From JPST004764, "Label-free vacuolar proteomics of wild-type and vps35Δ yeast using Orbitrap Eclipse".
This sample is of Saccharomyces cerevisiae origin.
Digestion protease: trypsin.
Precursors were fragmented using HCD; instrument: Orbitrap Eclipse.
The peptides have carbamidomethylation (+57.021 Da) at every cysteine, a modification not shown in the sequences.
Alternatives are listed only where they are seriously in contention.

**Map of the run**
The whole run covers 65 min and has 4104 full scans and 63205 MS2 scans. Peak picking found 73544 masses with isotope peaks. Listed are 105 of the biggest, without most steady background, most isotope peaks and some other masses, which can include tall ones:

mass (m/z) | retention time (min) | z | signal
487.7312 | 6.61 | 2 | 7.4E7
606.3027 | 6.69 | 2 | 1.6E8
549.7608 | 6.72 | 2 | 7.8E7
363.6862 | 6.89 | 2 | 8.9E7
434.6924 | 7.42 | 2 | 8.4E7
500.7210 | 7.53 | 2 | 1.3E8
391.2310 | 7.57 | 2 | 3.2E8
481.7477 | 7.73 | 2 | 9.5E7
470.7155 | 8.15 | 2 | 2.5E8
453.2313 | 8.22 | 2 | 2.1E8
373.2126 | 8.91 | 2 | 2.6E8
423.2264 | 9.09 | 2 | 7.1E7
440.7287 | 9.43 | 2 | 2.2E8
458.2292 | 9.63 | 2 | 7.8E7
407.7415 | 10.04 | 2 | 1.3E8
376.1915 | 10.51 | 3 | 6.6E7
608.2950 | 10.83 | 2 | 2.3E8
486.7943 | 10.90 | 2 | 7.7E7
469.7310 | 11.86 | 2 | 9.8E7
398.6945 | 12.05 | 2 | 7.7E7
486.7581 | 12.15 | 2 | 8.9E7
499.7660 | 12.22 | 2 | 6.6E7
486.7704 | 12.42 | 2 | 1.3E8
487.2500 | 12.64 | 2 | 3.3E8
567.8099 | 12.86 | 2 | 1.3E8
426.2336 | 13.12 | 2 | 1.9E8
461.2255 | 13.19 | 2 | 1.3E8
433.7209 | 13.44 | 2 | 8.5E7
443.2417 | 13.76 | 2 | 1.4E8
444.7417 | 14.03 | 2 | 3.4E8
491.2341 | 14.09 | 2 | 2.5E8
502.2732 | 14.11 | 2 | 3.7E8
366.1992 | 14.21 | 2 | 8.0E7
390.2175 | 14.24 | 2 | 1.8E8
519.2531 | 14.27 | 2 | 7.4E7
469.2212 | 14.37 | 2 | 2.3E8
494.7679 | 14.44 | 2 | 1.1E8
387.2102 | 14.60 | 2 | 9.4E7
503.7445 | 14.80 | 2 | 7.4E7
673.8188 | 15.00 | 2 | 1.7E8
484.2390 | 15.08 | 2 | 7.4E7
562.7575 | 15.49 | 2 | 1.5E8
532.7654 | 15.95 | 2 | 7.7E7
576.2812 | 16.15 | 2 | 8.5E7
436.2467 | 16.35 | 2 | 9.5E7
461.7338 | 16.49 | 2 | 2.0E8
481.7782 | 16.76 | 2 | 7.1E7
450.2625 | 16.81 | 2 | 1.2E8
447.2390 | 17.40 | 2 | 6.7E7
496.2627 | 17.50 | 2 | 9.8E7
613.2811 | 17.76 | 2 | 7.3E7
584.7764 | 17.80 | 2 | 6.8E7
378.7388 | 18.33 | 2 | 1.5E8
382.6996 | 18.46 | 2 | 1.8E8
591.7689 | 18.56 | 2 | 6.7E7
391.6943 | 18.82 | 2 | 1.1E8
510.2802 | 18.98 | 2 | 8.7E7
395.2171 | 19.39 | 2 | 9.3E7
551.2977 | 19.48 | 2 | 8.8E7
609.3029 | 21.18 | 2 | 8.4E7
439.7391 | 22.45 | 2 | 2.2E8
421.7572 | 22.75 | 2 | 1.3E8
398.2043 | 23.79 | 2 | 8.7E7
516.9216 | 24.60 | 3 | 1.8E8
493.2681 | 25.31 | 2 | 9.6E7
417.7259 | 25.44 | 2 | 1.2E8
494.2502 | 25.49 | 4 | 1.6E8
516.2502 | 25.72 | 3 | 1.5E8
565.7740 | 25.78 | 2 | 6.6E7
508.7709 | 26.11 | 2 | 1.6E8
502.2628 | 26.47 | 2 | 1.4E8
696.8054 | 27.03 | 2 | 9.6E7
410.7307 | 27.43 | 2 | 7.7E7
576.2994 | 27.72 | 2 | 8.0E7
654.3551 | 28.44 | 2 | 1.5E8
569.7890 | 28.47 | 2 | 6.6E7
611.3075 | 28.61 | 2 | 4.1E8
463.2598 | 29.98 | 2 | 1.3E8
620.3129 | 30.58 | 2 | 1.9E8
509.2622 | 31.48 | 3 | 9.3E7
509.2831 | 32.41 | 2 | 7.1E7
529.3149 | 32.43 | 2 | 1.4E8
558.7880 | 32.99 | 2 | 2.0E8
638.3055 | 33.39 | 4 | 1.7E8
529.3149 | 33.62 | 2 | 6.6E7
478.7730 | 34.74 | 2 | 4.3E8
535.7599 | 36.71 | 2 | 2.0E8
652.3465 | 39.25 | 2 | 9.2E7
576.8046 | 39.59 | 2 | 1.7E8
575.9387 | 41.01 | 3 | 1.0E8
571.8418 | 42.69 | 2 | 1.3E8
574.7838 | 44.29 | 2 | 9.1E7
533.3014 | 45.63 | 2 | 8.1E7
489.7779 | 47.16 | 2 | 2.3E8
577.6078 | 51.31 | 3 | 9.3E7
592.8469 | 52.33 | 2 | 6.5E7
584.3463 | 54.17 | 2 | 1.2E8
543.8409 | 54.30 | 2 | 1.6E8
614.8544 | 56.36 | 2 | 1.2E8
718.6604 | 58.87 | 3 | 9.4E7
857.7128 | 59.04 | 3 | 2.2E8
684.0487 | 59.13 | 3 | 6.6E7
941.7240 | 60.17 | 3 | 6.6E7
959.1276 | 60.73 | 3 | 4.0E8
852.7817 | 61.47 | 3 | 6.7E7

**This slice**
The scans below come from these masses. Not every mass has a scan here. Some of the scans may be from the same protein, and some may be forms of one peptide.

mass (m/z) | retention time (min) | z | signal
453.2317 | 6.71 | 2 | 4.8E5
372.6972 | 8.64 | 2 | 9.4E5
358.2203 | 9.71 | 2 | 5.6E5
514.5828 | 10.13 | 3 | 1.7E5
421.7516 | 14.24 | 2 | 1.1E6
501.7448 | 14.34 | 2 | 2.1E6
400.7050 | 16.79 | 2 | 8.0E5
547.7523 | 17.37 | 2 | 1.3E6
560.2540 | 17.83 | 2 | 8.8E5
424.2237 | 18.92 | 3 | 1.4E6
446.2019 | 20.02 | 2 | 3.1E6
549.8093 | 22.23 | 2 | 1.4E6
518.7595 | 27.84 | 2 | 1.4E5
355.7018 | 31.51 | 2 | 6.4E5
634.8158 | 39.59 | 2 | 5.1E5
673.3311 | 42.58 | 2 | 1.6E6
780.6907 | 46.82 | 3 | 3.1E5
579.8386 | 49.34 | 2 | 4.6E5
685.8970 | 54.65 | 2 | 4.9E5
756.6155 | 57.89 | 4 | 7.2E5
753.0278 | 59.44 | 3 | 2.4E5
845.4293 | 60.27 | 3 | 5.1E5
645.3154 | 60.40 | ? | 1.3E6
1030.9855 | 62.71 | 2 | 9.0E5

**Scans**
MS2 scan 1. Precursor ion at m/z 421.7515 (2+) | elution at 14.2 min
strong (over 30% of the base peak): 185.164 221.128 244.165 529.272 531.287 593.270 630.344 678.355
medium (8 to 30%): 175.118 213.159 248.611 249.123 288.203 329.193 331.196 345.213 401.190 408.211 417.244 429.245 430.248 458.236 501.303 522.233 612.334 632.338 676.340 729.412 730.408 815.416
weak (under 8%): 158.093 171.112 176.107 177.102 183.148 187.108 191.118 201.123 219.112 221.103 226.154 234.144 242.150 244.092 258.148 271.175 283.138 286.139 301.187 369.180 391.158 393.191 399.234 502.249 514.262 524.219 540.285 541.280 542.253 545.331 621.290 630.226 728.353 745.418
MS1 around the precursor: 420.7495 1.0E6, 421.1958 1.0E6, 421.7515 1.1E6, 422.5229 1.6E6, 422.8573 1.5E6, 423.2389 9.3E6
Top hit: LVEGVTPK
Estimated confidence: 98%
Other possibilities: none in contention
Source protein: Multicopy suppressor of SEC21 protein 28 (MST28, P39552) (or a close relative)
Fragment ions: 244.17 -> y2; 345.21 -> y3; 501.30 -> y5; 630.34 -> y6; 729.41 -> y7; 213.16 -> b2; 226.15 -> y2-H2O; 242.15 -> y5-H2O++; 612.33 -> y6-H2O; 185.16 -> a2; 286.14 -> VEG internal

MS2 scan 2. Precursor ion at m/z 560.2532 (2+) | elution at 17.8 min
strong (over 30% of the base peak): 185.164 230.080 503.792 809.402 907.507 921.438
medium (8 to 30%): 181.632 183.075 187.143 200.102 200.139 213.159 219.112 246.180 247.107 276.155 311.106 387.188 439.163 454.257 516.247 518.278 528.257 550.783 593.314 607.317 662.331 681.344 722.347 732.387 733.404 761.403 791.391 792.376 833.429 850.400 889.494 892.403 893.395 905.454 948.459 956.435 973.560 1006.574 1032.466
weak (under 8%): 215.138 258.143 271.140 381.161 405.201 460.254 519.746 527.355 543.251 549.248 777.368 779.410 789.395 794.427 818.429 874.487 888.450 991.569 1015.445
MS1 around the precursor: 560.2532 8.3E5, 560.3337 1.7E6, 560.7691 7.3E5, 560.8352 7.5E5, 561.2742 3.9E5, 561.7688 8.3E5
Top hit: YM(+15.99)QYLEEK
Estimated confidence: 90%
Other possibilities: none in contention
Source protein: Probable mannosyltransferase KTR4 (KTR4, P38131)
Fragment ions: 276.16 -> y2; 405.20 -> y3; 518.28 -> y4; 681.34 -> y5; 809.40 -> y6; 956.44 -> y7; 311.11 -> b2; 439.16 -> b3; 258.14 -> y2-H2O; 387.19 -> y3-H2O; 791.39 -> y6-H2O; 792.38 -> y6-NH3; 247.11 -> b2-CH4SO; 528.26 -> p-CH4SO++

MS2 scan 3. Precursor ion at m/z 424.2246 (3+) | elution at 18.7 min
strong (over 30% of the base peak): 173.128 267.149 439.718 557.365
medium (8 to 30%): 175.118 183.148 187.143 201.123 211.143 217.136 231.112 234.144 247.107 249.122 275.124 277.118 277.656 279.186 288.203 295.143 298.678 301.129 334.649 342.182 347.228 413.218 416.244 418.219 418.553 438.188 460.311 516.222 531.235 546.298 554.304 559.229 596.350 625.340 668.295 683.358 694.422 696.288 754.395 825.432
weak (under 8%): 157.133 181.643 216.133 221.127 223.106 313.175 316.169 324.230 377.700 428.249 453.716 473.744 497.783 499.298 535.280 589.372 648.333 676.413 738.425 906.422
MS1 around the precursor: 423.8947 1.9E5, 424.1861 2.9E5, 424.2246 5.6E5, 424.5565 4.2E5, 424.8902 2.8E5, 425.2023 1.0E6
Top hit: EFYHHPLLSK
Estimated confidence: 99%
Other possibilities: none in contention
Source protein: Probable mannosyltransferase KTR4 (KTR4, P38131)
Fragment ions: 234.14 -> y2; 347.23 -> y3; 460.31 -> y4; 557.37 -> y5; 279.19 -> y5++; 694.42 -> y6; 416.24 -> y7++; 277.12 -> b2; 216.13 -> y2-H2O; 676.41 -> y6-H2O; 559.23 -> b4-H2O; 696.29 -> b5-H2O; 906.42 -> b7-H2O; 453.72 -> b7-H2O++; 249.12 -> a2; 418.22 -> p-H2O+++; 324.23 -> PLL internal; 438.19 -> YHH internal; 418.55 -> p-H2O+++ iso1

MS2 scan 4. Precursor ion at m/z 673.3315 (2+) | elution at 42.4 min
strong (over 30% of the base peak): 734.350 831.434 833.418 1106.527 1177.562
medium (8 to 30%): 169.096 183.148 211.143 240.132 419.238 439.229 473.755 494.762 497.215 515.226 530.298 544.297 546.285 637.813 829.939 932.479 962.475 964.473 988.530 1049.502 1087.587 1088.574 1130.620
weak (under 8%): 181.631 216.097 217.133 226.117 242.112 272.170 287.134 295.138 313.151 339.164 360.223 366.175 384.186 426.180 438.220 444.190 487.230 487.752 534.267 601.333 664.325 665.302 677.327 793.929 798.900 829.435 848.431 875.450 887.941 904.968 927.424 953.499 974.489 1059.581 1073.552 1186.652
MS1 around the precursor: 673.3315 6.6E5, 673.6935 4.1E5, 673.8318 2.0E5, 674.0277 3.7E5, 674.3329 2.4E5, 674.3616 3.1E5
Top hit: APAGSMPSIDFPR
Estimated confidence: 99%
Other possibilities: none in contention
Source protein: Serine/threonine protein kinase KIN1 (KIN1, P13185)
Fragment ions: 272.17 -> y2; 419.24 -> y3; 534.27 -> y4; 831.43 -> y7; 962.48 -> y8; 1049.50 -> y9; 1106.53 -> y10; 1177.56 -> y11; 637.81 -> y12++; 169.10 -> b2; 240.13 -> b3; 384.19 -> b5; 515.23 -> b6; 927.42 -> b10; 366.18 -> b5-H2O; 497.22 -> b6-H2O; 487.23 -> a6; 664.33 -> p-H2O++; 216.10 -> AGS internal; 226.12 -> PAG internal; 313.15 -> PAGS internal; 444.19 -> PAGSM internal

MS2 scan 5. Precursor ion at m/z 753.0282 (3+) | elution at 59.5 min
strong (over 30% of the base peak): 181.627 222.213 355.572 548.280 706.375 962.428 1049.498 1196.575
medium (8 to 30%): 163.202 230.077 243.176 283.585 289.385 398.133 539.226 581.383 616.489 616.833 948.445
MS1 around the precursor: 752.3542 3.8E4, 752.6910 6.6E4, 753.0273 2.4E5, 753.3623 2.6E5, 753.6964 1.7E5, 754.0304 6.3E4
Top hit: HEPALGQNDVFDLDPLSFDK
Estimated confidence: 90%
Other possibilities: none in contention
Source protein: Exocyst complex component SEC15 (SEC15, P22224)
Fragment ions: 706.38 -> y6; 1196.58 -> y10; 548.28 -> b5; 962.43 -> b9; 230.08 -> ND internal

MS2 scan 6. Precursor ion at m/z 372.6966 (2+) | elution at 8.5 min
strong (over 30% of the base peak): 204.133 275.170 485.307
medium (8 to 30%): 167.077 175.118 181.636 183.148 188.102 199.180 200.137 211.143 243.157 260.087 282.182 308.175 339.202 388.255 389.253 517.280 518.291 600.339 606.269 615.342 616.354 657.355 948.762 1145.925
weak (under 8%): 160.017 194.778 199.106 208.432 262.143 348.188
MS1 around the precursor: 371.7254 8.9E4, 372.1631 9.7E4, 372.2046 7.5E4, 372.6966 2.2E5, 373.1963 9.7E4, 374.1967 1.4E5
Top hit: SGDPLAGK
Estimated confidence: 99%
Other possibilities: none in contention
Source protein: Probable mannosyltransferase KTR4 (KTR4, P38131)
Fragment ions: 204.13 -> y2; 275.17 -> y3; 388.26 -> y4; 485.31 -> y5; 243.16 -> y5++; 600.34 -> y6; 657.36 -> y7; 260.09 -> b3; 183.15 -> PL-CO internal; 211.14 -> PL internal; 282.18 -> PLA internal; 339.20 -> PLAG internal

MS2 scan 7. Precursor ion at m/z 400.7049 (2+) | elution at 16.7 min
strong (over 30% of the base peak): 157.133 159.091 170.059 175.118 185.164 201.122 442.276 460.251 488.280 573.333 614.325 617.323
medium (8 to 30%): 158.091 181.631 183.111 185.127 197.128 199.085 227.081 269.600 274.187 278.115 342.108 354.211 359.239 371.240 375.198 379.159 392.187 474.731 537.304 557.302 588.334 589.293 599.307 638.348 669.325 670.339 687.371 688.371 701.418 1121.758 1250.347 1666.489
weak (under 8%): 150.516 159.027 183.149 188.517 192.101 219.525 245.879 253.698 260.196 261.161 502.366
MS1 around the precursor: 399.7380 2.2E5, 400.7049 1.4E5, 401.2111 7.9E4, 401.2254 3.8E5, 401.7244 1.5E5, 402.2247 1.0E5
Top hit: WGDAPVR
Estimated confidence: 99%
Other possibilities: none in contention
Source protein: Probable mannosyltransferase KTR4 (KTR4, P38131)
Fragment ions: 175.12 -> y1; 274.19 -> y2; 371.24 -> y3; 442.28 -> y4; 557.30 -> y5; 614.33 -> y6; 158.09 -> y1-NH3; 354.21 -> y3-NH3; 159.09 -> immonium W

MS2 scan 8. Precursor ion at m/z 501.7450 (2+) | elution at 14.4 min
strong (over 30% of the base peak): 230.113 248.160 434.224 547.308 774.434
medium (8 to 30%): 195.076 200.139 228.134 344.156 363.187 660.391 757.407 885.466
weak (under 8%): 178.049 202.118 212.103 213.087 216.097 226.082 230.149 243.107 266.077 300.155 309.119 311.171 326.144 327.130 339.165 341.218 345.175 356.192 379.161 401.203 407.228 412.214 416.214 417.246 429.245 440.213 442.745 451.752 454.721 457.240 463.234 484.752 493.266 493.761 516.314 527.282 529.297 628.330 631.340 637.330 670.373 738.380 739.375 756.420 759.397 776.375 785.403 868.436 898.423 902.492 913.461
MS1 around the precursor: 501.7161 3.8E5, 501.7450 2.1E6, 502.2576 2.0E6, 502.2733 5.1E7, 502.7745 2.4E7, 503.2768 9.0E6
Top hit: NEQDVLER
Estimated confidence: 90%
Other possibilities: none in contention
Source protein: Serine/threonine protein kinase KIN1 (KIN1, P13185)
Fragment ions: 417.25 -> y3; 516.31 -> y4; 631.34 -> y5; 759.40 -> y6; 226.08 -> b2-H2O; 216.10 -> a2; 344.16 -> a3
Likely interfering peptide: TQNIIADTK/2 at m/z 502.27, with 230.11 -> b2; 248.16 -> y2; 363.19 -> y3; 434.22 -> y4; 457.24 -> b4; 547.31 -> y5; 660.39 -> y6; 774.43 -> y7; 902.49 -> y8

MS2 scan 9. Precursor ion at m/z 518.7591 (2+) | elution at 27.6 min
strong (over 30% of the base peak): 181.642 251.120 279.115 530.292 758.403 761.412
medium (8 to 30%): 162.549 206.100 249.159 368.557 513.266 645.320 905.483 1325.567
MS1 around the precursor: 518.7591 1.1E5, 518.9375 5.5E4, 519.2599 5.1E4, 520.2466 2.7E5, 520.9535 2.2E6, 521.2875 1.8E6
Top hit: MFIDPNATK
Estimated confidence: 99%
Other possibilities: none in contention
Source protein: Eisosome protein 1 (EIS1, Q05050)
Fragment ions: 530.29 -> y5; 645.32 -> y6; 758.40 -> y7; 279.12 -> b2; 513.27 -> y5-NH3; 251.12 -> a2

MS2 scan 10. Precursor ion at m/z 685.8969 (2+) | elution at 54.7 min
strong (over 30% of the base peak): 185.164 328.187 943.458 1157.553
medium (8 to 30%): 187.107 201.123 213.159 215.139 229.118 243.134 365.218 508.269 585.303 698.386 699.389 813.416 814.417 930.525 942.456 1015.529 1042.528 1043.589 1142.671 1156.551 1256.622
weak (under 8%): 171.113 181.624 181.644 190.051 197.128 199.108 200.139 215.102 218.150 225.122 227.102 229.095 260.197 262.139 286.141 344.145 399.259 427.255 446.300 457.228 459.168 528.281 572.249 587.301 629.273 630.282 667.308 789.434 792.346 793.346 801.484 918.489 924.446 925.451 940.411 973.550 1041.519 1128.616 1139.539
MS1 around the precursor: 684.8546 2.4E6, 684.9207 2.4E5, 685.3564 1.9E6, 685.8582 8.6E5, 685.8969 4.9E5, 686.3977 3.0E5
Top hit: VEVLENLQSVLK
Estimated confidence: 75%
Other possibilities: none in contention
Source protein: ATP synthase subunit delta, mitochondrial (ATP16, Q12165), if the peptide is right
Fragment ions: 260.20 -> y2; 446.30 -> y4; 801.48 -> y7; 930.53 -> y8; 1142.67 -> y10; 229.12 -> b2; 328.19 -> b3; 201.12 -> a2

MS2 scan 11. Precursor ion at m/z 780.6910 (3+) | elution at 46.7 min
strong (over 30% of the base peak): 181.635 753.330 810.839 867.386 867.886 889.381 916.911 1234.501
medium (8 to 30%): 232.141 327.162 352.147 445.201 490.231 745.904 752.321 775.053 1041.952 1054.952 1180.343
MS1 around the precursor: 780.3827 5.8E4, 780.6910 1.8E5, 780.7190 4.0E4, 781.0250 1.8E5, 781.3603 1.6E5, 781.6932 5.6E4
Top hit: GVTSYVLDTGIDTEHEDFEGR
Estimated confidence: 90%
Other possibilities: none in contention
Source protein: Subtilisin-like protease 3 (YSP3, P25036)
Fragment ions: 232.14 -> y2; 752.32 -> y6; 889.38 -> y7; 445.20 -> y7++; 1234.50 -> y10; 753.33 -> y13++; 810.84 -> y14++; 867.39 -> y15++; 916.91 -> b17++; 327.16 -> b4-H2O; 490.23 -> b5-H2O; 867.89 -> y15++ iso1

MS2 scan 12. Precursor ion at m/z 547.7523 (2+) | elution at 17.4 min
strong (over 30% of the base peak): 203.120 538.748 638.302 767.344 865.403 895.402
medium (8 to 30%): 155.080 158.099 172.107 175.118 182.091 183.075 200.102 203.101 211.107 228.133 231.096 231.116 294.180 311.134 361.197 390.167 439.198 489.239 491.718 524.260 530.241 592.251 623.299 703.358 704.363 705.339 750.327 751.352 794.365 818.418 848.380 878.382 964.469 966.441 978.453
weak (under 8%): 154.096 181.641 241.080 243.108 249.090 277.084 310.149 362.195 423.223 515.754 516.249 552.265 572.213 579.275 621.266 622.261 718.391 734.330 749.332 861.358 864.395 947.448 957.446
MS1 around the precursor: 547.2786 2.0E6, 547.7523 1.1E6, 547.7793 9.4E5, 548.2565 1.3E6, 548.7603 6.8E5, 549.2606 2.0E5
Top hit: QAQENYWR
Estimated confidence: 99%
Other possibilities: none in contention
Source protein: Multicopy suppressor of SEC21 protein 28 (MST28, P39552) (or a close relative)
Fragment ions: 175.12 -> y1; 361.20 -> y2; 524.26 -> y3; 638.30 -> y4; 767.34 -> y5; 895.40 -> y6; 966.44 -> y7; 200.10 -> b2; 749.33 -> y5-H2O; 878.38 -> y6-NH3; 182.09 -> b2-H2O; 183.08 -> b2-NH3; 310.15 -> b3-H2O; 311.13 -> b3-NH3; 172.11 -> a2; 538.75 -> p-H2O++

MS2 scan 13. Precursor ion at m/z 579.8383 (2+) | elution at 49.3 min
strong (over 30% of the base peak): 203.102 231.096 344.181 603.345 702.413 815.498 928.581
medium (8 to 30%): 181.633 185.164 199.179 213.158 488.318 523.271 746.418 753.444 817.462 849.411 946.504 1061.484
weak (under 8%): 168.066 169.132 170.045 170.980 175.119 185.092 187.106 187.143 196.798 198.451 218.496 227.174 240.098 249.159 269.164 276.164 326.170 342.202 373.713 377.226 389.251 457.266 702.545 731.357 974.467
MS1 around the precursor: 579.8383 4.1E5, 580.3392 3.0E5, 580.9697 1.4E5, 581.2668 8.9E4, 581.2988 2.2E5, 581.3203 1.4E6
Top hit: TELLVDVITR
Estimated confidence: 99%
Other possibilities: none in contention
Source protein: Multicopy suppressor of SEC21 protein 28 (MST28, P39552) (or a close relative)
Fragment ions: 175.12 -> y1; 276.16 -> y2; 389.25 -> y3; 488.32 -> y4; 603.35 -> y5; 702.41 -> y6; 815.50 -> y7; 928.58 -> y8; 231.10 -> b2; 344.18 -> b3; 457.27 -> b4; 326.17 -> b3-H2O; 203.10 -> a2; 185.16 -> LV-CO internal; 199.18 -> LL-CO internal; 213.16 -> LV internal; 227.17 -> LL internal

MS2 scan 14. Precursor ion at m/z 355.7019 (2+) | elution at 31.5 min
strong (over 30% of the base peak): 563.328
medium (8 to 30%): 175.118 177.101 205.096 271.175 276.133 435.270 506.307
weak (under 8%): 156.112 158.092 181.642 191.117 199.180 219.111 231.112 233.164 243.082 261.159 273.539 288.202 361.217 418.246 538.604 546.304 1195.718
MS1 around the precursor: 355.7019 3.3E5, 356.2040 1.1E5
Top hit: no peptide assigned

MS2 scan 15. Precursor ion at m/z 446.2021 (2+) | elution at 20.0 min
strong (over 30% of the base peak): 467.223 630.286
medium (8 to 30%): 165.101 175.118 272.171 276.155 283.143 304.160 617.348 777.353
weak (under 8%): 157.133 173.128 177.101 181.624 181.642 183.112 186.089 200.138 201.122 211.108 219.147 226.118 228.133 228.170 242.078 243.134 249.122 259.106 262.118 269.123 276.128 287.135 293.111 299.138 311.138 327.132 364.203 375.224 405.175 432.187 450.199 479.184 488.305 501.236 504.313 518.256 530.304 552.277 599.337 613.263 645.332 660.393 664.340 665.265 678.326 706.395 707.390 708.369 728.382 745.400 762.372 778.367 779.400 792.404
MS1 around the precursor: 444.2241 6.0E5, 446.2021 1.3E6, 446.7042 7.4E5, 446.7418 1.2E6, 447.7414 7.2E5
Top hit: GGFYYER
Estimated confidence: 99%
Other possibilities: none in contention
Source protein: Probable mannosyltransferase KTR4 (KTR4, P38131) (or a close relative)
Fragment ions: 175.12 -> y1; 304.16 -> y2; 467.22 -> y3; 630.29 -> y4; 777.35 -> y5; 262.12 -> b3; 287.14 -> y2-NH3; 450.20 -> y3-NH3; 613.26 -> y4-NH3; 283.14 -> FY-CO internal; 293.11 -> YE internal; 299.14 -> YY-CO internal; 311.14 -> FY internal; 327.13 -> YY internal

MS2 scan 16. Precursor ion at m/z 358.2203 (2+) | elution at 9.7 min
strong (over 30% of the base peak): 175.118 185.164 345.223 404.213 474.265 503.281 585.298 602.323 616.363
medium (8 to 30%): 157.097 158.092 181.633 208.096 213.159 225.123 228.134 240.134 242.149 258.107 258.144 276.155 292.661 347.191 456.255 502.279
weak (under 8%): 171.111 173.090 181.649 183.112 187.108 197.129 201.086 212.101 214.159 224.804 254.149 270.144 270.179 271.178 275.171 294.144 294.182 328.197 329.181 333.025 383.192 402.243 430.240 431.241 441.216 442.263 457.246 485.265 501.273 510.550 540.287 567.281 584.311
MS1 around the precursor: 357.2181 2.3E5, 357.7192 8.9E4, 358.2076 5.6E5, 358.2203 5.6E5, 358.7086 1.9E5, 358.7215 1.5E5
Top hit: VLVGAEK
Estimated confidence: 98%
Other possibilities: none in contention
Source protein: Eisosome protein 1 (EIS1, Q05050)
Fragment ions: 276.16 -> y2; 347.19 -> y3; 404.21 -> y4; 503.28 -> y5; 616.36 -> y6; 213.16 -> b2; 258.14 -> y2-H2O; 329.18 -> y3-H2O; 485.27 -> y5-H2O; 185.16 -> a2; 228.13 -> VGA internal; 258.11 -> GAE internal; 270.18 -> LVG internal

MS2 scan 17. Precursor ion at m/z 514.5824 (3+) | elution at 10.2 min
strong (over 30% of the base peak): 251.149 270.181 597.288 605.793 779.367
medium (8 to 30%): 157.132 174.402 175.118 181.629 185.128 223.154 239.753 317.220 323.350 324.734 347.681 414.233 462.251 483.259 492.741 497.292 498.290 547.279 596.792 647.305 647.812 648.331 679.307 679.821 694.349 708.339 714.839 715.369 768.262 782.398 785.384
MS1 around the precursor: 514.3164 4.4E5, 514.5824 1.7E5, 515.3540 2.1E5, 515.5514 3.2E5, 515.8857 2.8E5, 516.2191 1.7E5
Top hit: LAM(+15.99)PEQAHTSPTSR
Estimated confidence: 99%
Other possibilities: none in contention
Source protein: Serine/threonine protein kinase KIN1 (KIN1, P13185)
Fragment ions: 175.12 -> y1; 547.28 -> y5; 648.33 -> y6; 785.38 -> y7; 492.74 -> y9++; 605.79 -> y11++; 679.31 -> y12++; 185.13 -> b2; 596.79 -> y11-H2O++; 647.31 -> y12-CH4SO++; 157.13 -> a2; 647.81 -> y12-CH4SO++ iso1

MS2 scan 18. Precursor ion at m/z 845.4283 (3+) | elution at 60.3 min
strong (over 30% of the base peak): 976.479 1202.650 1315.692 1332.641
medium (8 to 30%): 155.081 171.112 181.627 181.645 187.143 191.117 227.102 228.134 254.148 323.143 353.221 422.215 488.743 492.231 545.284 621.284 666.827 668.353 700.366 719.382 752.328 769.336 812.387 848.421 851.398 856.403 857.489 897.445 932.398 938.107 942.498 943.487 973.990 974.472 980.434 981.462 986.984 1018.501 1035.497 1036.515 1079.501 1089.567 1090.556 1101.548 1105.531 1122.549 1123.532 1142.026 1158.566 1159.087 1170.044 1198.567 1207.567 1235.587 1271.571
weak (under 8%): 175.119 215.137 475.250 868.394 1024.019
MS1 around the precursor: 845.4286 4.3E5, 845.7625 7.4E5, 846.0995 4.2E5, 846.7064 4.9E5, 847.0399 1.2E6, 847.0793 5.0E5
Top hit: ANHVPTVEQLLPGVVEVMEGSNSK
Estimated confidence: 90%
Other possibilities: none in contention
Source protein: ATP synthase subunit delta, mitochondrial (ATP16, Q12165)
Fragment ions: 621.28 -> y6; 752.33 -> y7; 851.40 -> y8; 980.43 -> y9; 1079.50 -> y10; 1235.59 -> y12; 1332.64 -> y13; 666.83 -> y13++; 323.14 -> b3; 422.22 -> b4; 719.38 -> b7; 848.42 -> b8; 976.48 -> b9; 488.74 -> b9++; 1089.57 -> b10; 545.28 -> b10++; 1202.65 -> b11; 155.08 -> PG internal; 254.15 -> PGV internal

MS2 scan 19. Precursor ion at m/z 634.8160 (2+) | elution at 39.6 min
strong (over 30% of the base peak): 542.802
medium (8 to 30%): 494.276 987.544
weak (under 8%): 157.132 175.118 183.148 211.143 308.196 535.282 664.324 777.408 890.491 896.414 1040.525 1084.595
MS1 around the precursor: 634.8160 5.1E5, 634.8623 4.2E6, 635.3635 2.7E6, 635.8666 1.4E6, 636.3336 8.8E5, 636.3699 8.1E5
Top hit: TAAYQMDSLLR
Estimated confidence: 60%
Other possibilities: none in contention
Source protein: Exocyst complex component SEC15 (SEC15, P22224), if the peptide is right
Fragment ions: 175.12 -> y1
Likely interfering peptide: AIPPLLESTATR/2 at m/z 634.86, with 535.28 -> y5; 664.32 -> y6; 777.41 -> y7; 890.49 -> y8; 987.54 -> y9; 1084.60 -> y10

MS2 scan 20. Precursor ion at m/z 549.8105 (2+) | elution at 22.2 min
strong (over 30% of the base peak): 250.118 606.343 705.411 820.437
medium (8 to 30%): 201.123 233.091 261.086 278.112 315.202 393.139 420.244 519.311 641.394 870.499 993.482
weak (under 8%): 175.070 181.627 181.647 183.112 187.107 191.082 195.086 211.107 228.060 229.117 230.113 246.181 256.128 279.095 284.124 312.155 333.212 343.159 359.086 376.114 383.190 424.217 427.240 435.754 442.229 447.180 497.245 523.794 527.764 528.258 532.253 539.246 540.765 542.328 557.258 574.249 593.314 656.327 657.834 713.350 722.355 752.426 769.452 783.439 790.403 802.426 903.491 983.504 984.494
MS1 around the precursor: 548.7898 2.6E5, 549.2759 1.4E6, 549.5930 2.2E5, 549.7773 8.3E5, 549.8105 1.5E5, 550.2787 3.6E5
Top hit: EVTQVNLPAK
Estimated confidence: 85%
Other possibilities: none in contention
Source protein: ATP synthase subunit delta, mitochondrial (ATP16, Q12165)
Fragment ions: 315.20 -> y3; 542.33 -> y5; 641.39 -> y6; 769.45 -> y7; 870.50 -> y8; 435.75 -> y8++; 229.12 -> b2; 752.43 -> y7-NH3; 427.24 -> y8-NH3++; 211.11 -> b2-H2O; 312.16 -> b3-H2O; 201.12 -> a2

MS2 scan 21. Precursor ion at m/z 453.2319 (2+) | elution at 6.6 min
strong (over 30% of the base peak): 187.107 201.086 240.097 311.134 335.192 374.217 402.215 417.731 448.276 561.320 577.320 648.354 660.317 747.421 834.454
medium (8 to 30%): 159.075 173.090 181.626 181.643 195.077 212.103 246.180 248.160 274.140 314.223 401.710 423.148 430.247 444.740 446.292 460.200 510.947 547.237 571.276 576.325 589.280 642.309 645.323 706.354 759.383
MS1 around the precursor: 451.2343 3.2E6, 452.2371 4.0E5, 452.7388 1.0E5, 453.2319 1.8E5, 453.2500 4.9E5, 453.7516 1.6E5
Top hit: EQAELSTK
Estimated confidence: 99%
Other possibilities: none in contention
Source protein: Eisosome protein 1 (EIS1, Q05050)
Fragment ions: 248.16 -> y2; 335.19 -> y3; 448.28 -> y4; 577.32 -> y5; 648.35 -> y6; 571.28 -> b5; 759.38 -> y7-NH3; 240.10 -> b2-H2O; 311.13 -> b3-H2O

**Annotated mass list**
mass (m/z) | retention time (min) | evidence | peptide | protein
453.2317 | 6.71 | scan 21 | EQAELSTK | EIS1
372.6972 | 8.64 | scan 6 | SGDPLAGK | KTR4
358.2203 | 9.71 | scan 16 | VLVGAEK | EIS1
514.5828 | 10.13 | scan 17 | LAM(+15.99)PEQAHTSPTSR | KIN1
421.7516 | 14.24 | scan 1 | LVEGVTPK | MST28 (or a close relative)
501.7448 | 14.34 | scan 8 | NEQDVLER | KIN1
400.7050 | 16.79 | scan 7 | WGDAPVR | KTR4
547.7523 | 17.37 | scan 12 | QAQENYWR | MST28 (or a close relative)
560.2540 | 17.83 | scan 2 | YM(+15.99)QYLEEK | KTR4
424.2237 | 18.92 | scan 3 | EFYHHPLLSK | KTR4
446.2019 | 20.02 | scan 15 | GGFYYER | KTR4 (or a close relative)
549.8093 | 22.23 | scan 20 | EVTQVNLPAK | ATP16
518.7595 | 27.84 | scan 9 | MFIDPNATK | EIS1
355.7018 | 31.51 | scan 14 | unlabelled | -
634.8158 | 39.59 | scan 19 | TAAYQMDSLLR (uncertain) | SEC15, if the peptide is right
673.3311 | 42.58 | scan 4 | APAGSMPSIDFPR | KIN1
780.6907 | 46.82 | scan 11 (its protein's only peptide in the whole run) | GVTSYVLDTGIDTEHEDFEGR | YSP3 (rests on one peptide)
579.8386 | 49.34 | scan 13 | TELLVDVITR | MST28 (or a close relative)
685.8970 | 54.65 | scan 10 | VEVLENLQSVLK (uncertain) | ATP16, if the peptide is right
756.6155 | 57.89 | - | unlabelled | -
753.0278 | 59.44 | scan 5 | HEPALGQNDVFDLDPLSFDK | SEC15
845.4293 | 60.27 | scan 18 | ANHVPTVEQLLPGVVEVMEGSNSK | ATP16
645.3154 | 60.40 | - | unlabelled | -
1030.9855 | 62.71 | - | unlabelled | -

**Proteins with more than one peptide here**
- Scans 1, 12 and 13: 3 peptides of Multicopy suppressor of SEC21 protein 28 (MST28, P39552). These scans cover residues 108-117, 162-169 and 213-220 of its 234 residues. Each could also come from a close relative.
- Scans 2, 3, 6, 7 and 15: 5 peptides of Probable mannosyltransferase KTR4 (KTR4, P38131). These scans cover residues 125-132, 245-254 and 367-388 of its 464 residues. 1 of the peptides could also come from a close relative.
- Scans 4, 8 and 17: 3 peptides of Serine/threonine protein kinase KIN1 (KIN1, P13185). These scans cover residues 170-177, 584-597 and 875-887 of its 1064 residues.
- Scans 9, 16 and 21: 3 peptides of Eisosome protein 1 (EIS1, Q05050). These scans cover residues 108-116, 210-216 and 631-638 of its 843 residues.
- Scans 18 and 20: 2 peptides of ATP synthase subunit delta, mitochondrial (ATP16, Q12165). These scans cover residues 48-57 and 65-88 of its 160 residues. Scan 10 may belong here too.